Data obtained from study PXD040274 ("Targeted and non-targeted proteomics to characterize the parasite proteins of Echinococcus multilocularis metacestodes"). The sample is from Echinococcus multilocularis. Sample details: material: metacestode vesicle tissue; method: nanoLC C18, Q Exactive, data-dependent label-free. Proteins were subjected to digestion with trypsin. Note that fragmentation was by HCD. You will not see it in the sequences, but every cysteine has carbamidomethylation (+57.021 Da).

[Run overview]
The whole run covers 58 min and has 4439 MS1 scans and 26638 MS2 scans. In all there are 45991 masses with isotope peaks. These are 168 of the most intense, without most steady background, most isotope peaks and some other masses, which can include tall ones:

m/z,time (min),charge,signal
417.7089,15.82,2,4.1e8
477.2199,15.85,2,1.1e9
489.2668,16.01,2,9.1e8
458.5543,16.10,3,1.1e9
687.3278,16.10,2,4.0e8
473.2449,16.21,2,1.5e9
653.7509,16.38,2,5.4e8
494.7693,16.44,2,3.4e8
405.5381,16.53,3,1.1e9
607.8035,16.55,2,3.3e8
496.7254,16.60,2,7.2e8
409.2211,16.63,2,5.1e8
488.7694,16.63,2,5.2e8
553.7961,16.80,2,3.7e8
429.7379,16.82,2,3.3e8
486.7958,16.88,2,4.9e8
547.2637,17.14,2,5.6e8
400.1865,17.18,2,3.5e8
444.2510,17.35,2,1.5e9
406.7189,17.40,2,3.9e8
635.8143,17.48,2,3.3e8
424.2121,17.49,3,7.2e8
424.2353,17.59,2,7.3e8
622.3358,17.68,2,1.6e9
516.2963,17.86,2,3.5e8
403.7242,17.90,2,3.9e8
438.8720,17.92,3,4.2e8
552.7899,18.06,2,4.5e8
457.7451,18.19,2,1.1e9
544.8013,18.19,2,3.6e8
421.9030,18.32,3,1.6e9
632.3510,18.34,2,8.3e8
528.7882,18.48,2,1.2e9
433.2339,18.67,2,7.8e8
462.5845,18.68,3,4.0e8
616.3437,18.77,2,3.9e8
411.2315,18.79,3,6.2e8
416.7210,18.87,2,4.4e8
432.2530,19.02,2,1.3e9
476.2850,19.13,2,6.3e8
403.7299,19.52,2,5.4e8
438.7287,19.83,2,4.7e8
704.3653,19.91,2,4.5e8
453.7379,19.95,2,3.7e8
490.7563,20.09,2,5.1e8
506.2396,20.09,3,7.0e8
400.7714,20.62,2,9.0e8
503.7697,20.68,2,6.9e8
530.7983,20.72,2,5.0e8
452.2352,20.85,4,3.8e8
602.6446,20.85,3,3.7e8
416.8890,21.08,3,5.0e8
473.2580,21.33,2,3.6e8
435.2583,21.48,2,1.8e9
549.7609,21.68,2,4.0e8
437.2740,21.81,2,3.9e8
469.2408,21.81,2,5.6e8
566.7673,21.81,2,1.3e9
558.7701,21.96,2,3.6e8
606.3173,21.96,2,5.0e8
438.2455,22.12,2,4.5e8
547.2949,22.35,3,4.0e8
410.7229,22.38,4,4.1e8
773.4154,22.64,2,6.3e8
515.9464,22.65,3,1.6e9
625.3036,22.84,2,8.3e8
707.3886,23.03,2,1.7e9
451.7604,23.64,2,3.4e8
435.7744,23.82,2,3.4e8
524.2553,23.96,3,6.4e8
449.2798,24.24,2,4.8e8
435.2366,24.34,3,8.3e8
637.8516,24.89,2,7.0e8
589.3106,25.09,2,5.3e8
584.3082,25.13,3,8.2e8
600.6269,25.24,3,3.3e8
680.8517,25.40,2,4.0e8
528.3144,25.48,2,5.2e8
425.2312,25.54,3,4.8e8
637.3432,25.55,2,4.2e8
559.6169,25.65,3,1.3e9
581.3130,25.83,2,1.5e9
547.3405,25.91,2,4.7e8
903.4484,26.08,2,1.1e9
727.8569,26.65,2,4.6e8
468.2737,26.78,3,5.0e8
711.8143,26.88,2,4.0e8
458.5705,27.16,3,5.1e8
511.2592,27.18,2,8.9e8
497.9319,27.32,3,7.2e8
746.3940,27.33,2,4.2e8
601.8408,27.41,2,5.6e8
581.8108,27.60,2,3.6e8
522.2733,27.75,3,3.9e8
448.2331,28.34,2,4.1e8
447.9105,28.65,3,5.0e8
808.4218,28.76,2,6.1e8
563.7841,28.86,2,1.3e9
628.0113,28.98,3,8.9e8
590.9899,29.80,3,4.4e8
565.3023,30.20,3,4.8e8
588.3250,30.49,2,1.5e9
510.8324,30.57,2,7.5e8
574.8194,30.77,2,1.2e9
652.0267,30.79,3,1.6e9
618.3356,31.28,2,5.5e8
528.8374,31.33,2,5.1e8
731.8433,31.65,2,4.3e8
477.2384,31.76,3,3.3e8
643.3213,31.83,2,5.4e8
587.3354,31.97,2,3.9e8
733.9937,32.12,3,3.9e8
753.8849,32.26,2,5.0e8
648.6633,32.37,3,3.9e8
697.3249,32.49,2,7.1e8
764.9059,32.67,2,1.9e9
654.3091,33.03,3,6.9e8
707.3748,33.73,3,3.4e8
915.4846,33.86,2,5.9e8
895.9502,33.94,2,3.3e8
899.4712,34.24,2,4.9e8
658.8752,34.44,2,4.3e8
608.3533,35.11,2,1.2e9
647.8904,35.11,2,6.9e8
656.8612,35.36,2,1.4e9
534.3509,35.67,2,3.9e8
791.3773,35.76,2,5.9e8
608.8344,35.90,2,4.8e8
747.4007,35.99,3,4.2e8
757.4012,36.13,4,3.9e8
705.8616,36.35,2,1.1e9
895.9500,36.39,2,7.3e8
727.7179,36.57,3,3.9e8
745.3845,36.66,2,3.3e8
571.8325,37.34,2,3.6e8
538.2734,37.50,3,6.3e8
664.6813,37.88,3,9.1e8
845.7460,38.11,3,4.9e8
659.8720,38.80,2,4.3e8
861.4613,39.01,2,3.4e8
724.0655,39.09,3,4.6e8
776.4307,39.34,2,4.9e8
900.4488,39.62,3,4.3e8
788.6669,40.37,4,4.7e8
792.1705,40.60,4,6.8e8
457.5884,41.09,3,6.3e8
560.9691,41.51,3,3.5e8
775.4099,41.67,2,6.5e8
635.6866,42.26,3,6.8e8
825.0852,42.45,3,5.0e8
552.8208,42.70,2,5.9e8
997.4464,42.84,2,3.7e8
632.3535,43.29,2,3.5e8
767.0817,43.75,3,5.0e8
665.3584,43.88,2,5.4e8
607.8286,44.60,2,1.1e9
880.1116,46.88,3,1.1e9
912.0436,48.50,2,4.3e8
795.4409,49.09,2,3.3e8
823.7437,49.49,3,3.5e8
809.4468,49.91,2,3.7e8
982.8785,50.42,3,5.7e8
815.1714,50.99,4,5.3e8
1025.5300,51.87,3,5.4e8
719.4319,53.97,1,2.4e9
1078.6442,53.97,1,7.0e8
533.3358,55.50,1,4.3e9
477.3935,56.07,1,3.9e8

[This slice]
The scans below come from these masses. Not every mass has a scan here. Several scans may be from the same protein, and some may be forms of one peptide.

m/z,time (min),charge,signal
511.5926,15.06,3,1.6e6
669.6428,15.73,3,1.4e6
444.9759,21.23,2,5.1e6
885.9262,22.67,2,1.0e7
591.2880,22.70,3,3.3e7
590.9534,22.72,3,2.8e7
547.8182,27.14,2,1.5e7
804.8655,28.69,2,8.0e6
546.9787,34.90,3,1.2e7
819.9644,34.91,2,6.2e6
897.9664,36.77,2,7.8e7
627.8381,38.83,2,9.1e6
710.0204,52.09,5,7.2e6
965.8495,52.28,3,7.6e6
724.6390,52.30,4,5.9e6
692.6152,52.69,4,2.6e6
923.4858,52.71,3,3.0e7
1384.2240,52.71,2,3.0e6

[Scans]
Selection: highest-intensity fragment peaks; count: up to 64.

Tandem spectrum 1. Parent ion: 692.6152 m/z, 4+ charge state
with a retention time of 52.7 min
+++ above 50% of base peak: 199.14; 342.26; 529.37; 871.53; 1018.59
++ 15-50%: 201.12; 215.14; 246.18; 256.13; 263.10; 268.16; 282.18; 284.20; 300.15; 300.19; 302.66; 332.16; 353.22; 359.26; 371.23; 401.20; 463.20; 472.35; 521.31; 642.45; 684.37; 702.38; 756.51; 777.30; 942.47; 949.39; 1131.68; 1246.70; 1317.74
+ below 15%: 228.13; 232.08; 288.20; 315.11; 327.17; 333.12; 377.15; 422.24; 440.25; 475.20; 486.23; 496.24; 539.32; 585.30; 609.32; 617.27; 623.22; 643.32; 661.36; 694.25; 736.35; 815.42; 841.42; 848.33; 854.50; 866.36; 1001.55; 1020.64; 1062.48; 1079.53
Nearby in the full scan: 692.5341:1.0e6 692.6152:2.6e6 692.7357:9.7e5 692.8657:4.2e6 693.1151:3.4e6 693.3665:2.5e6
Proposed sequence: VVTAPAYMCATATIADIFDNIGLLVK
Confidence: 0.99
From: ES1 protein mitochondrial (EmuJ_000999800, A0A068YBX1)
What each peak is:
199.14	b2
201.12	internal VT
215.14	internal TI
228.13	internal NI
232.08	internal CA
246.18	y2
263.10	internal FD
282.18	b3-H2O
284.20	internal IGL
300.15	internal IAD
300.19	b3
315.11	internal CAT-H2O
332.16	internal PAY
333.12	internal CAT
353.22	b4-H2O
359.26	y3
371.23	b4
377.15	internal FDN
401.20	internal TIAD
463.20	internal PAYM
472.35	y4
521.31	b6-H2O
529.37	y5
539.32	b6
642.45	y6
684.37	b7-H2O
702.38	b7
815.42	b8-H2O
854.50	y8-NH3
871.53	y8
1018.59	y9
1131.68	y10
1246.70	y11
1317.74	y12

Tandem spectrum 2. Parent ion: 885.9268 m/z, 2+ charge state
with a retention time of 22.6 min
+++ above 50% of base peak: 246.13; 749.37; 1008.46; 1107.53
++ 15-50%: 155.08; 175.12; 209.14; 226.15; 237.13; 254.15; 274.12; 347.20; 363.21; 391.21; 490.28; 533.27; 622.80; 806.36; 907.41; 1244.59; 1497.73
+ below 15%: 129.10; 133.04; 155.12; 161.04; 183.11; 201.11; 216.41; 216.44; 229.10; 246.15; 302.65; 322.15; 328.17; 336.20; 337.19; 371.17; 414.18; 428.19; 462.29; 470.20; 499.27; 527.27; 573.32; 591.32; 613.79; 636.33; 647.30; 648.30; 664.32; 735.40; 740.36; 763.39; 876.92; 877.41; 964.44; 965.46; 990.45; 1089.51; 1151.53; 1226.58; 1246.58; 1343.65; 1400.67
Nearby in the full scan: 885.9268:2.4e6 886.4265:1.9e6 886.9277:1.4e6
Proposed sequence: CLPGVHVTTGTDADTAR
Confidence: 0.99
From: ES1 protein mitochondrial (EmuJ_000999800, A0A068YBX1)
What each peak is:
133.04	a1
155.08	internal PG
175.12	y1
209.14	internal VH-CO
237.13	internal VH
246.13	a2
246.15	y2
254.15	internal PGV
274.12	b2
336.20	internal VHV
347.20	y3
371.17	b3
391.21	internal PGVH
428.19	b4
490.28	internal PGVHV
499.27	a5
527.27	b5
533.27	y5
591.32	internal PGVHVT
613.79	y12-H2O^2
622.80	y12^2
636.33	a6
648.30	y6
664.32	b6
735.40	a7
740.36	y15-H2O^2
749.37	y15^2
763.39	b7
806.36	y8
876.92	precursor-H2O^2
877.41	precursor-NH3^2
907.41	y9
990.45	y10-H2O
1008.46	y10
1089.51	y11-H2O
1107.53	y11
1226.58	y12-H2O
1244.59	y12
1343.65	y13
1400.67	y14
1497.73	y15

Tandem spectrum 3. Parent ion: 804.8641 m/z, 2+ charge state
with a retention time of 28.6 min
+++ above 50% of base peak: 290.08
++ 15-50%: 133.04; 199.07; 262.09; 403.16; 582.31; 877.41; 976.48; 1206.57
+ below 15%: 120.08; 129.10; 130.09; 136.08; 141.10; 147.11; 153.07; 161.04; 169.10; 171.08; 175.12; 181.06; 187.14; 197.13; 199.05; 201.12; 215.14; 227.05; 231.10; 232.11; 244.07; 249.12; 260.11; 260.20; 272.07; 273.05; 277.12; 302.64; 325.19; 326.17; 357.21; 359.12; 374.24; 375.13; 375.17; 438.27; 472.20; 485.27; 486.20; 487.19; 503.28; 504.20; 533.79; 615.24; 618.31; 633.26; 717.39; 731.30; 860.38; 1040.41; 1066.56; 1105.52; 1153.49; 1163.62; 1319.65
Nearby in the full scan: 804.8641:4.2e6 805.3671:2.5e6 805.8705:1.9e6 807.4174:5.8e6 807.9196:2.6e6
Proposed sequence: CEITEVCVDENLK
Confidence: 0.99
From: ES1 protein mitochondrial (EmuJ_000999800, A0A068YBX1)
What each peak is:
129.10	y1-H2O
130.09	y1-NH3
133.04	a1
147.11	y1
187.14	internal IT-CO
197.13	internal IT-H2O
215.14	internal IT
231.10	internal TE
232.11	internal VC-CO
260.11	internal VC
260.20	y2
262.09	a2
272.07	b2-H2O
290.08	b2
357.21	y3-NH3
359.12	internal DEN
374.24	y3
375.13	internal CVD
375.17	a3
403.16	b3
485.27	y4-H2O
486.20	b4-H2O
503.28	y4
615.24	b5-H2O
618.31	y5
633.26	b5
860.38	y7-NH3
877.41	y7
976.48	y8
1105.52	y9
1206.57	y10
1319.65	y11

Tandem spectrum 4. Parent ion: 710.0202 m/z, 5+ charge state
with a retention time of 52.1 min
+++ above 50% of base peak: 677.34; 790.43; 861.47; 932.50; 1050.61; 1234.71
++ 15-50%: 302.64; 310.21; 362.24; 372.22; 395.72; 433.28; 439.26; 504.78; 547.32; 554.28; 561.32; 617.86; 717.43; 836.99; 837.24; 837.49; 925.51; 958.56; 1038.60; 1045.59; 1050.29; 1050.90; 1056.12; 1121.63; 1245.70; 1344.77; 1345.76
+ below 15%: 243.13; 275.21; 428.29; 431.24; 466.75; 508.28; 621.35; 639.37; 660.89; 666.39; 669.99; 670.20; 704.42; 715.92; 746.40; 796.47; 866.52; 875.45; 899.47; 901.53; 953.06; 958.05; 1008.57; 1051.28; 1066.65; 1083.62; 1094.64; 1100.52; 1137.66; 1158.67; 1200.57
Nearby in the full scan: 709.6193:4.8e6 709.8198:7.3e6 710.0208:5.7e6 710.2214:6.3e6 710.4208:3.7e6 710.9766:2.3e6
Proposed sequence: unknown

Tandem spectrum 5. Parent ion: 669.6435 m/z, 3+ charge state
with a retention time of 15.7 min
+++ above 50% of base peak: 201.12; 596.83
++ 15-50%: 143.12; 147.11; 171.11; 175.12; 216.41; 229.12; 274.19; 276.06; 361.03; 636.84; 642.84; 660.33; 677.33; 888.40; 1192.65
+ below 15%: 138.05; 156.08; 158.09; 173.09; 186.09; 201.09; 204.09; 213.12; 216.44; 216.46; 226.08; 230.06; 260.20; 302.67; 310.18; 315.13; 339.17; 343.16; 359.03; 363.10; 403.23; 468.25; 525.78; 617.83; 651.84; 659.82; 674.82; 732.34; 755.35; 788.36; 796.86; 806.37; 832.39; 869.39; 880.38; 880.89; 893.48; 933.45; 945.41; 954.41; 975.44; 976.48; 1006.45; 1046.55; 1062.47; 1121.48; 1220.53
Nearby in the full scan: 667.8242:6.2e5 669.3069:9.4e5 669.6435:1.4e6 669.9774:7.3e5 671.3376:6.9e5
Proposed sequence: no confident match

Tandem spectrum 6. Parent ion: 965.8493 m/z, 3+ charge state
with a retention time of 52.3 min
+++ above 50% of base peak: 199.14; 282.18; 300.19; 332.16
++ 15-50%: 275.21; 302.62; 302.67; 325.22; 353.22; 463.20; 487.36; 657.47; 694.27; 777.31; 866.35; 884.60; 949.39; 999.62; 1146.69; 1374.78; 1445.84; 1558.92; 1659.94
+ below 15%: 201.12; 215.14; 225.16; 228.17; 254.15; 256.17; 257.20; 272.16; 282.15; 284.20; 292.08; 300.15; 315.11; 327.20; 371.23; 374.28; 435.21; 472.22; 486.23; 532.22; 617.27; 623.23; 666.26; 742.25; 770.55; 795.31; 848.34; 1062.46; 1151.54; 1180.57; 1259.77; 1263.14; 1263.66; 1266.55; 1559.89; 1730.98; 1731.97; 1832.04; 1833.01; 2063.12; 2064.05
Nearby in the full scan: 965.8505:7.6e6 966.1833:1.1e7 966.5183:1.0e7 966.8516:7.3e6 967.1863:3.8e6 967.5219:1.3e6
Compared with scan 1, the neutral mass is about 128.09 Da heavier. Shared peaks include that scan's b2, b3 and b4. Shifted by that mass: that scan's y2 to 374.28 (y3 here), y3 to 487.36 (y4 here), y5 to 657.47 (y6 here), y6 to 770.55 (y7 here), y8 to 999.62 (y9 here).
Proposed sequence: VVTAPAYMCATATIADIFDNIGLLVKK
Confidence: 0.99
From: ES1 protein mitochondrial (EmuJ_000999800, A0A068YBX1)
What each peak is:
199.14	b2
201.12	internal VT
215.14	internal TI
228.17	internal VK
254.15	internal VTA-H2O
257.20	y2-H2O
272.16	internal VTA
275.21	y2
282.18	b3-H2O
284.20	internal IGL
292.08	internal MC
300.15	internal IAD
300.19	b3
332.16	internal PAY
353.22	b4-H2O
371.23	b4
374.28	y3
463.20	internal PAYM
487.36	y4
623.23	internal PAYMC
657.47	y6
694.27	internal PAYMCA
770.55	y7
884.60	y8
999.62	y9
1146.69	y10
1259.77	y11
1374.78	y12
1445.84	y13
1558.92	y14
1832.04	y17
2063.12	y19

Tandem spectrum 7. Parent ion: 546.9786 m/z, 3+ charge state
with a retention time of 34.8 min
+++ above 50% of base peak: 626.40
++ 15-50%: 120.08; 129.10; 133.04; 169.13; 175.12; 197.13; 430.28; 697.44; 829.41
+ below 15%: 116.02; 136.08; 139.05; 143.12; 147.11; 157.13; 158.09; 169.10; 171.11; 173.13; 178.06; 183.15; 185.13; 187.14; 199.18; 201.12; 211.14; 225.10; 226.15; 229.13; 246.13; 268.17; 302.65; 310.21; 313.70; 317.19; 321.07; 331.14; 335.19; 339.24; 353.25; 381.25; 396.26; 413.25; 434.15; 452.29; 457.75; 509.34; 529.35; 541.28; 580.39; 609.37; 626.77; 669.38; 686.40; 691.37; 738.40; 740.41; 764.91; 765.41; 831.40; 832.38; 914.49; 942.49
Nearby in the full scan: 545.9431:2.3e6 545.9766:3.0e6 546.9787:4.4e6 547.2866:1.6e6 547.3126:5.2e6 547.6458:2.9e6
Proposed sequence: KPIGLCCIAPVLAAR
Confidence: 0.99
From: ES1 protein mitochondrial (EmuJ_000999800, A0A068YBX1)
What each peak is:
133.04	imm(C(cam))
143.12	internal IG-CO
157.13	internal IA-CO
158.09	y1-NH3
169.10	internal AP
169.13	internal PV-CO
171.11	internal IG
175.12	y1
183.15	internal PI-CO
185.13	internal IA
197.13	internal PV
211.14	internal PI
226.15	b2
229.13	y2-NH3
268.17	internal PIG
310.21	internal PVL
313.70	y6^2
317.19	y3
321.07	internal CC
331.14	internal GLC
335.19	b6^2
339.24	b3
381.25	internal PIGL
396.26	b4
413.25	y4-NH3
430.28	y4
434.15	internal LCC
452.29	internal PVLAA
509.34	b5
529.35	y5
541.28	internal PIGLC
609.37	y6-NH3
626.40	y6
669.38	b6
697.44	y7
829.41	b7
914.49	a8
942.49	b8

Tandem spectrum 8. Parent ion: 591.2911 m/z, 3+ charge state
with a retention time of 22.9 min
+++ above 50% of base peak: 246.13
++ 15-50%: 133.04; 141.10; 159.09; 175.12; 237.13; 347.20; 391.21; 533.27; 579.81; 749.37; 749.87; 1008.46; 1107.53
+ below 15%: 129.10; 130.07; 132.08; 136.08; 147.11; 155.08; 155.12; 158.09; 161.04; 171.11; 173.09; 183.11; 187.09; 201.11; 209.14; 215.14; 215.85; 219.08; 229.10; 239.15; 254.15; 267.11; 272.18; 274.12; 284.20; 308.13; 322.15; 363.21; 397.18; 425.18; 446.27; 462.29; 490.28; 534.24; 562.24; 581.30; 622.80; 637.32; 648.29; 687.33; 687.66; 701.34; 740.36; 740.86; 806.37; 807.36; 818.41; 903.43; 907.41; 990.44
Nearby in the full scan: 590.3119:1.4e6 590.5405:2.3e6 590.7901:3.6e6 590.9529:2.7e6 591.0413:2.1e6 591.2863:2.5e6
Proposed sequence: CLPGVHVTTGTDADTAR picked at isotope +1
Confidence: 0.90
From: ES1 protein mitochondrial (EmuJ_000999800, A0A068YBX1)
What each peak is:
133.04	a1
158.09	y1-NH3
175.12	y1
246.13	a2
254.15	internal PGV
274.12	b2
347.20	y3
391.21	internal PGVH
490.28	internal PGVHV
533.27	y5
622.80	y12^2
648.29	y6
740.36	y15-H2O^2
740.86	y15-NH3^2
749.37	y15^2
749.87	y15^2 M+1
806.37	y8
907.41	y9
990.44	y10-H2O
1008.46	y10
1107.53	y11

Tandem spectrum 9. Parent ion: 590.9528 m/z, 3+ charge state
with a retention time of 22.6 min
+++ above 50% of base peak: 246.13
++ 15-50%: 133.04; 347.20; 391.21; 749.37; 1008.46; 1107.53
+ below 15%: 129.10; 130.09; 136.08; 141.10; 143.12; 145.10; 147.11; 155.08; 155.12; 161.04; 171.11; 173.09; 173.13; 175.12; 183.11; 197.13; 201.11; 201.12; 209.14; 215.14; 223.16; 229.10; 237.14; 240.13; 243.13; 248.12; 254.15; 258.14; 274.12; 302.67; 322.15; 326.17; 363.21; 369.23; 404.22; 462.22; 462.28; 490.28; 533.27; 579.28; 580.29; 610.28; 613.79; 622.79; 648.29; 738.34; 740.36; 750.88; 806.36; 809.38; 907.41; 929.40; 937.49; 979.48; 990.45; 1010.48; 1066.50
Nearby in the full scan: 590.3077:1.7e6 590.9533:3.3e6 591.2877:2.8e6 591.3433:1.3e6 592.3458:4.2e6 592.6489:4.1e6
The same neutral mass as scan 2, in a different charge state and at about the same time. Recurring here: scan 2's y5, y6, y8, y9, y10, y11, y12^2 and y15^2.
Proposed sequence: CLPGVHVTTGTDADTAR
Confidence: 0.99
From: ES1 protein mitochondrial (EmuJ_000999800, A0A068YBX1)
What each peak is:
133.04	a1
145.10	internal TA-CO
155.08	internal PG
173.09	internal TA
173.13	internal VT-CO
175.12	y1
183.11	internal VT-H2O
201.12	internal VT
209.14	internal VH-CO
237.14	internal VH
246.13	a2
254.15	internal PGV
274.12	b2
347.20	y3
391.21	internal PGVH
490.28	internal PGVHV
533.27	y5
613.79	y12-H2O^2
622.79	y12^2
648.29	y6
740.36	y15-H2O^2
749.37	y15^2
806.36	y8
907.41	y9
990.45	y10-H2O
1008.46	y10
1107.53	y11

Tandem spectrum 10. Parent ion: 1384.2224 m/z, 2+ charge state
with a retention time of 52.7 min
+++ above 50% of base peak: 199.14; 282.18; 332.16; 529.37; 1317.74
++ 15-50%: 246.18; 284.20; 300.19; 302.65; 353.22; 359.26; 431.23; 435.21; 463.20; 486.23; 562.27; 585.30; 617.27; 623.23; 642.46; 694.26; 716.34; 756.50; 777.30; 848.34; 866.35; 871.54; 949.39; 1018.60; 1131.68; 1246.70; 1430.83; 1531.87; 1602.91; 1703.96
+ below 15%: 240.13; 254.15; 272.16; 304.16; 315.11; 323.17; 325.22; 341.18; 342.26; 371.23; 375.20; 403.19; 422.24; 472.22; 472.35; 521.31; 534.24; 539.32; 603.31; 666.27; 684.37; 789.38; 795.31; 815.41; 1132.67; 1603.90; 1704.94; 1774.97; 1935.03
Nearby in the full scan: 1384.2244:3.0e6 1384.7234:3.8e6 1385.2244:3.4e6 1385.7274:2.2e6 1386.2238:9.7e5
Same neutral mass as scan 1, in a different charge state and at about the same time. Shared peaks include that scan's y4, y5, y6, y8, y9, y10, y11 and y12.
Proposed sequence: VVTAPAYMCATATIADIFDNIGLLVK
Confidence: 0.99
From: ES1 protein mitochondrial (EmuJ_000999800, A0A068YBX1)
What each peak is:
199.14	b2
240.13	internal APA
246.18	y2
254.15	internal VTA-H2O
272.16	internal VTA
282.18	b3-H2O
284.20	internal IGL
300.19	b3
332.16	internal PAY
341.18	internal TAPA
353.22	b4-H2O
359.26	y3
371.23	b4
463.20	internal PAYM
472.35	y4
521.31	b6-H2O
529.37	y5
539.32	b6
623.23	internal PAYMC
642.46	y6
684.37	b7-H2O
694.26	internal PAYMCA
756.50	y7
815.41	b8-H2O
871.54	y8
1018.60	y9
1131.68	y10
1246.70	y11
1317.74	y12
1430.83	y13
1531.87	y14
1602.91	y15
1703.96	y16
1774.97	y17
1935.03	y18

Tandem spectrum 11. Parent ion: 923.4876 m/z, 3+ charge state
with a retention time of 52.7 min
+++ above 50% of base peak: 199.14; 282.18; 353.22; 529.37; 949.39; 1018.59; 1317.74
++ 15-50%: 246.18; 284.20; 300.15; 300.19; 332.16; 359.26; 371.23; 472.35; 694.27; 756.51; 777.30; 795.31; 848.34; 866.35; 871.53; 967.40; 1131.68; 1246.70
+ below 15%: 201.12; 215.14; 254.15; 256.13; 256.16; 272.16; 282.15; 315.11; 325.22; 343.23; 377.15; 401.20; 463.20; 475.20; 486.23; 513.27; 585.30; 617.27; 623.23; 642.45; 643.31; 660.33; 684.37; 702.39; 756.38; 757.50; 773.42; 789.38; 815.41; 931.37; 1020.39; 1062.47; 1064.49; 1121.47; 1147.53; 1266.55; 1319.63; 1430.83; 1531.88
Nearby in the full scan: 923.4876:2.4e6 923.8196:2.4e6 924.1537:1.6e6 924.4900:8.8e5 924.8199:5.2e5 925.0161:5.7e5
Proposed sequence: VVTAPAYMCATATIADIFDNIGLLVK picked at isotope +1
Confidence: 0.99
From: ES1 protein mitochondrial (EmuJ_000999800, A0A068YBX1)
What each peak is:
199.14	b2
201.12	internal VT
215.14	internal TI
246.18	y2
254.15	internal VTA-H2O
272.16	internal VTA
282.18	b3-H2O
284.20	internal IGL
300.15	internal IAD
300.19	b3
332.16	internal PAY
343.23	a4
353.22	b4-H2O
359.26	y3
371.23	b4
377.15	internal FDN
401.20	internal TIAD
463.20	internal PAYM
472.35	y4
529.37	y5
623.23	internal PAYMC
642.45	y6
684.37	b7-H2O
694.27	internal PAYMCA
702.39	b7
815.41	b8-H2O
871.53	y8
1018.59	y9
1064.49	b10
1131.68	y10
1147.53	b11-H2O
1246.70	y11
1317.74	y12
1430.83	y13
1531.88	y14

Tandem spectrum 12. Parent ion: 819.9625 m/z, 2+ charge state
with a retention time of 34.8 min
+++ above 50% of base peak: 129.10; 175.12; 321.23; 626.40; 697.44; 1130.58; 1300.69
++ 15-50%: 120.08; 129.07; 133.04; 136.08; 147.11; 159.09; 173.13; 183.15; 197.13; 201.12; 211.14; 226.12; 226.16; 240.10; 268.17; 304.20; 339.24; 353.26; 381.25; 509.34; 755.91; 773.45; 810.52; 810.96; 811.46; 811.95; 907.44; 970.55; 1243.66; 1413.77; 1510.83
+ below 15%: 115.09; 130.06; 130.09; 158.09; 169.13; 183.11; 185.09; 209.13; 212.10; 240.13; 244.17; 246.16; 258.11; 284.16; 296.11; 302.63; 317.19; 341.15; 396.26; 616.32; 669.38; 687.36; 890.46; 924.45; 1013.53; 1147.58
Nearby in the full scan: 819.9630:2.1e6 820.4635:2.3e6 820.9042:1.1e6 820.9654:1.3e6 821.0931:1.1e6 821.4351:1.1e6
The same neutral mass as scan 7, in a different charge state and at about the same time. Recurring here: scan 7's b3, b4, b5, b6, y1, y3, y6 and y7.
Proposed sequence: KPIGLCCIAPVLAAR
Confidence: 0.99
From: ES1 protein mitochondrial (EmuJ_000999800, A0A068YBX1)
What each peak is:
133.04	imm(C(cam))
158.09	y1-NH3
169.13	internal PV-CO
175.12	y1
183.15	internal PI-CO
197.13	internal PV
209.13	b2-NH3
211.14	internal PI
226.16	b2
246.16	y2
268.17	internal PIG
317.19	y3
321.23	b3-H2O
339.24	b3
381.25	internal PIGL
396.26	b4
509.34	b5
626.40	y6
669.38	b6
697.44	y7
755.91	y14^2
810.52	y8
810.96	precursor-H2O^2
811.46	precursor-H2O^2 M+1
970.55	y9
1013.53	b9
1130.58	y10
1243.66	y11
1300.69	y12
1413.77	y13
1510.83	y14

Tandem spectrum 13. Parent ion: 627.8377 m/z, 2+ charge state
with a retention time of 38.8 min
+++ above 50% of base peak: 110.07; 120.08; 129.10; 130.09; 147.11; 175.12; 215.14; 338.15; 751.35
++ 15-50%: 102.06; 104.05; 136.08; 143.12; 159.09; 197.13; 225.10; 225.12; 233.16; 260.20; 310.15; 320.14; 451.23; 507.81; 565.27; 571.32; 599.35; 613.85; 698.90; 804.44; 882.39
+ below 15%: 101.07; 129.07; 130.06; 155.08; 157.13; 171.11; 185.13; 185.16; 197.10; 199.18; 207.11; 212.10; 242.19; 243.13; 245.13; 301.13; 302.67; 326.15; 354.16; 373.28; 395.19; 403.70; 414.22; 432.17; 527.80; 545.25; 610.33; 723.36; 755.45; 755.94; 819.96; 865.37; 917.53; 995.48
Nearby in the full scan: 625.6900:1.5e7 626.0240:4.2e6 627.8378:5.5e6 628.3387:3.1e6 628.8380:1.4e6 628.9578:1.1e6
Proposed sequence: (ac)-ASHLNWMLIK
Confidence: 0.99
From: Large ribosomal subunit protein eL28 (EmuJ_000201600, A0A087W0Z0)
What each peak is:
104.05	imm(M)
110.07	imm(H)
129.10	y1-H2O
130.09	y1-NH3
147.11	y1
159.09	imm(W)
197.10	internal SH-CO
225.10	internal SH
242.19	y2-H2O
245.13	internal ML
260.20	y2
301.13	internal NW
310.15	a3
320.14	b3-H2O
338.15	b3
373.28	y3
414.22	internal LNW
451.23	b4
527.80	y8^2
545.25	internal LNWM
565.27	b5
571.32	y9^2
751.35	b6
804.44	y6
865.37	b7-NH3
882.39	b7
917.53	y7
995.48	b8

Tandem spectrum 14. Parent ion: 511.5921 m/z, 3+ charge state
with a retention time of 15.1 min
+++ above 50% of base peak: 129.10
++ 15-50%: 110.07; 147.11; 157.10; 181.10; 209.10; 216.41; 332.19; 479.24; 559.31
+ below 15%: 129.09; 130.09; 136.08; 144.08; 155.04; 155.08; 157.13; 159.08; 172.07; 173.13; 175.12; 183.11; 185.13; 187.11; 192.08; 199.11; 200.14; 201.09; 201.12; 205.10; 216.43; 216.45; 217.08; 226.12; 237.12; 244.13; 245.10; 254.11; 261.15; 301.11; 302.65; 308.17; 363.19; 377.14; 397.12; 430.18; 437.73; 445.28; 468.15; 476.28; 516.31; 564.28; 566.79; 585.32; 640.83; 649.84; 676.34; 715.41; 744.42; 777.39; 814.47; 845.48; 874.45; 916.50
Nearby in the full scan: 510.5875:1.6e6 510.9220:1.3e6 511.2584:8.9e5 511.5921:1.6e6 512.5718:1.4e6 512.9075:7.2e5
Proposed sequence: unknown

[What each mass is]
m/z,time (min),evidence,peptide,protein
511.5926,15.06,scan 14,no label,-
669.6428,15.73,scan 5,no label,-
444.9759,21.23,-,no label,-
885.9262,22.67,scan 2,CLPGVHVTTGTDADTAR,ES1 protein mitochondrial (A0A068YBX1)
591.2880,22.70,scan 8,CLPGVHVTTGTDADTAR picked at isotope +1,ES1 protein mitochondrial (A0A068YBX1)
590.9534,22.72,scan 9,CLPGVHVTTGTDADTAR,ES1 protein mitochondrial (A0A068YBX1)
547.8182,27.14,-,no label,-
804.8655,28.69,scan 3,CEITEVCVDENLK,ES1 protein mitochondrial (A0A068YBX1)
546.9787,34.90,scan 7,KPIGLCCIAPVLAAR,ES1 protein mitochondrial (A0A068YBX1)
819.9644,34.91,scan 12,KPIGLCCIAPVLAAR,ES1 protein mitochondrial (A0A068YBX1)
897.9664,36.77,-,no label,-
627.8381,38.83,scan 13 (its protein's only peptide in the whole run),(ac)-ASHLNWMLIK,Large ribosomal subunit protein eL28 (A0A087W0Z0) (rests on one peptide)
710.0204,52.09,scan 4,no label,-
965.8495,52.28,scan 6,VVTAPAYMCATATIADIFDNIGLLVKK,ES1 protein mitochondrial (A0A068YBX1)
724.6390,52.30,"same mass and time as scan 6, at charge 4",VVTAPAYMCATATIADIFDNIGLLVKK,ES1 protein mitochondrial (A0A068YBX1)
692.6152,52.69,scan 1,VVTAPAYMCATATIADIFDNIGLLVK,ES1 protein mitochondrial (A0A068YBX1)
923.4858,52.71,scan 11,VVTAPAYMCATATIADIFDNIGLLVK picked at isotope +1,ES1 protein mitochondrial (A0A068YBX1)
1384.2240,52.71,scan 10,VVTAPAYMCATATIADIFDNIGLLVK,ES1 protein mitochondrial (A0A068YBX1)

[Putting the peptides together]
- Scans 1, 2, 3, 6, 7, 8, 9, 10, 11 and 12: 5 peptides of ES1 protein mitochondrial (EmuJ_000999800, A0A068YBX1). These scans cover residues 158-189 and 201-240 of its 246 residues.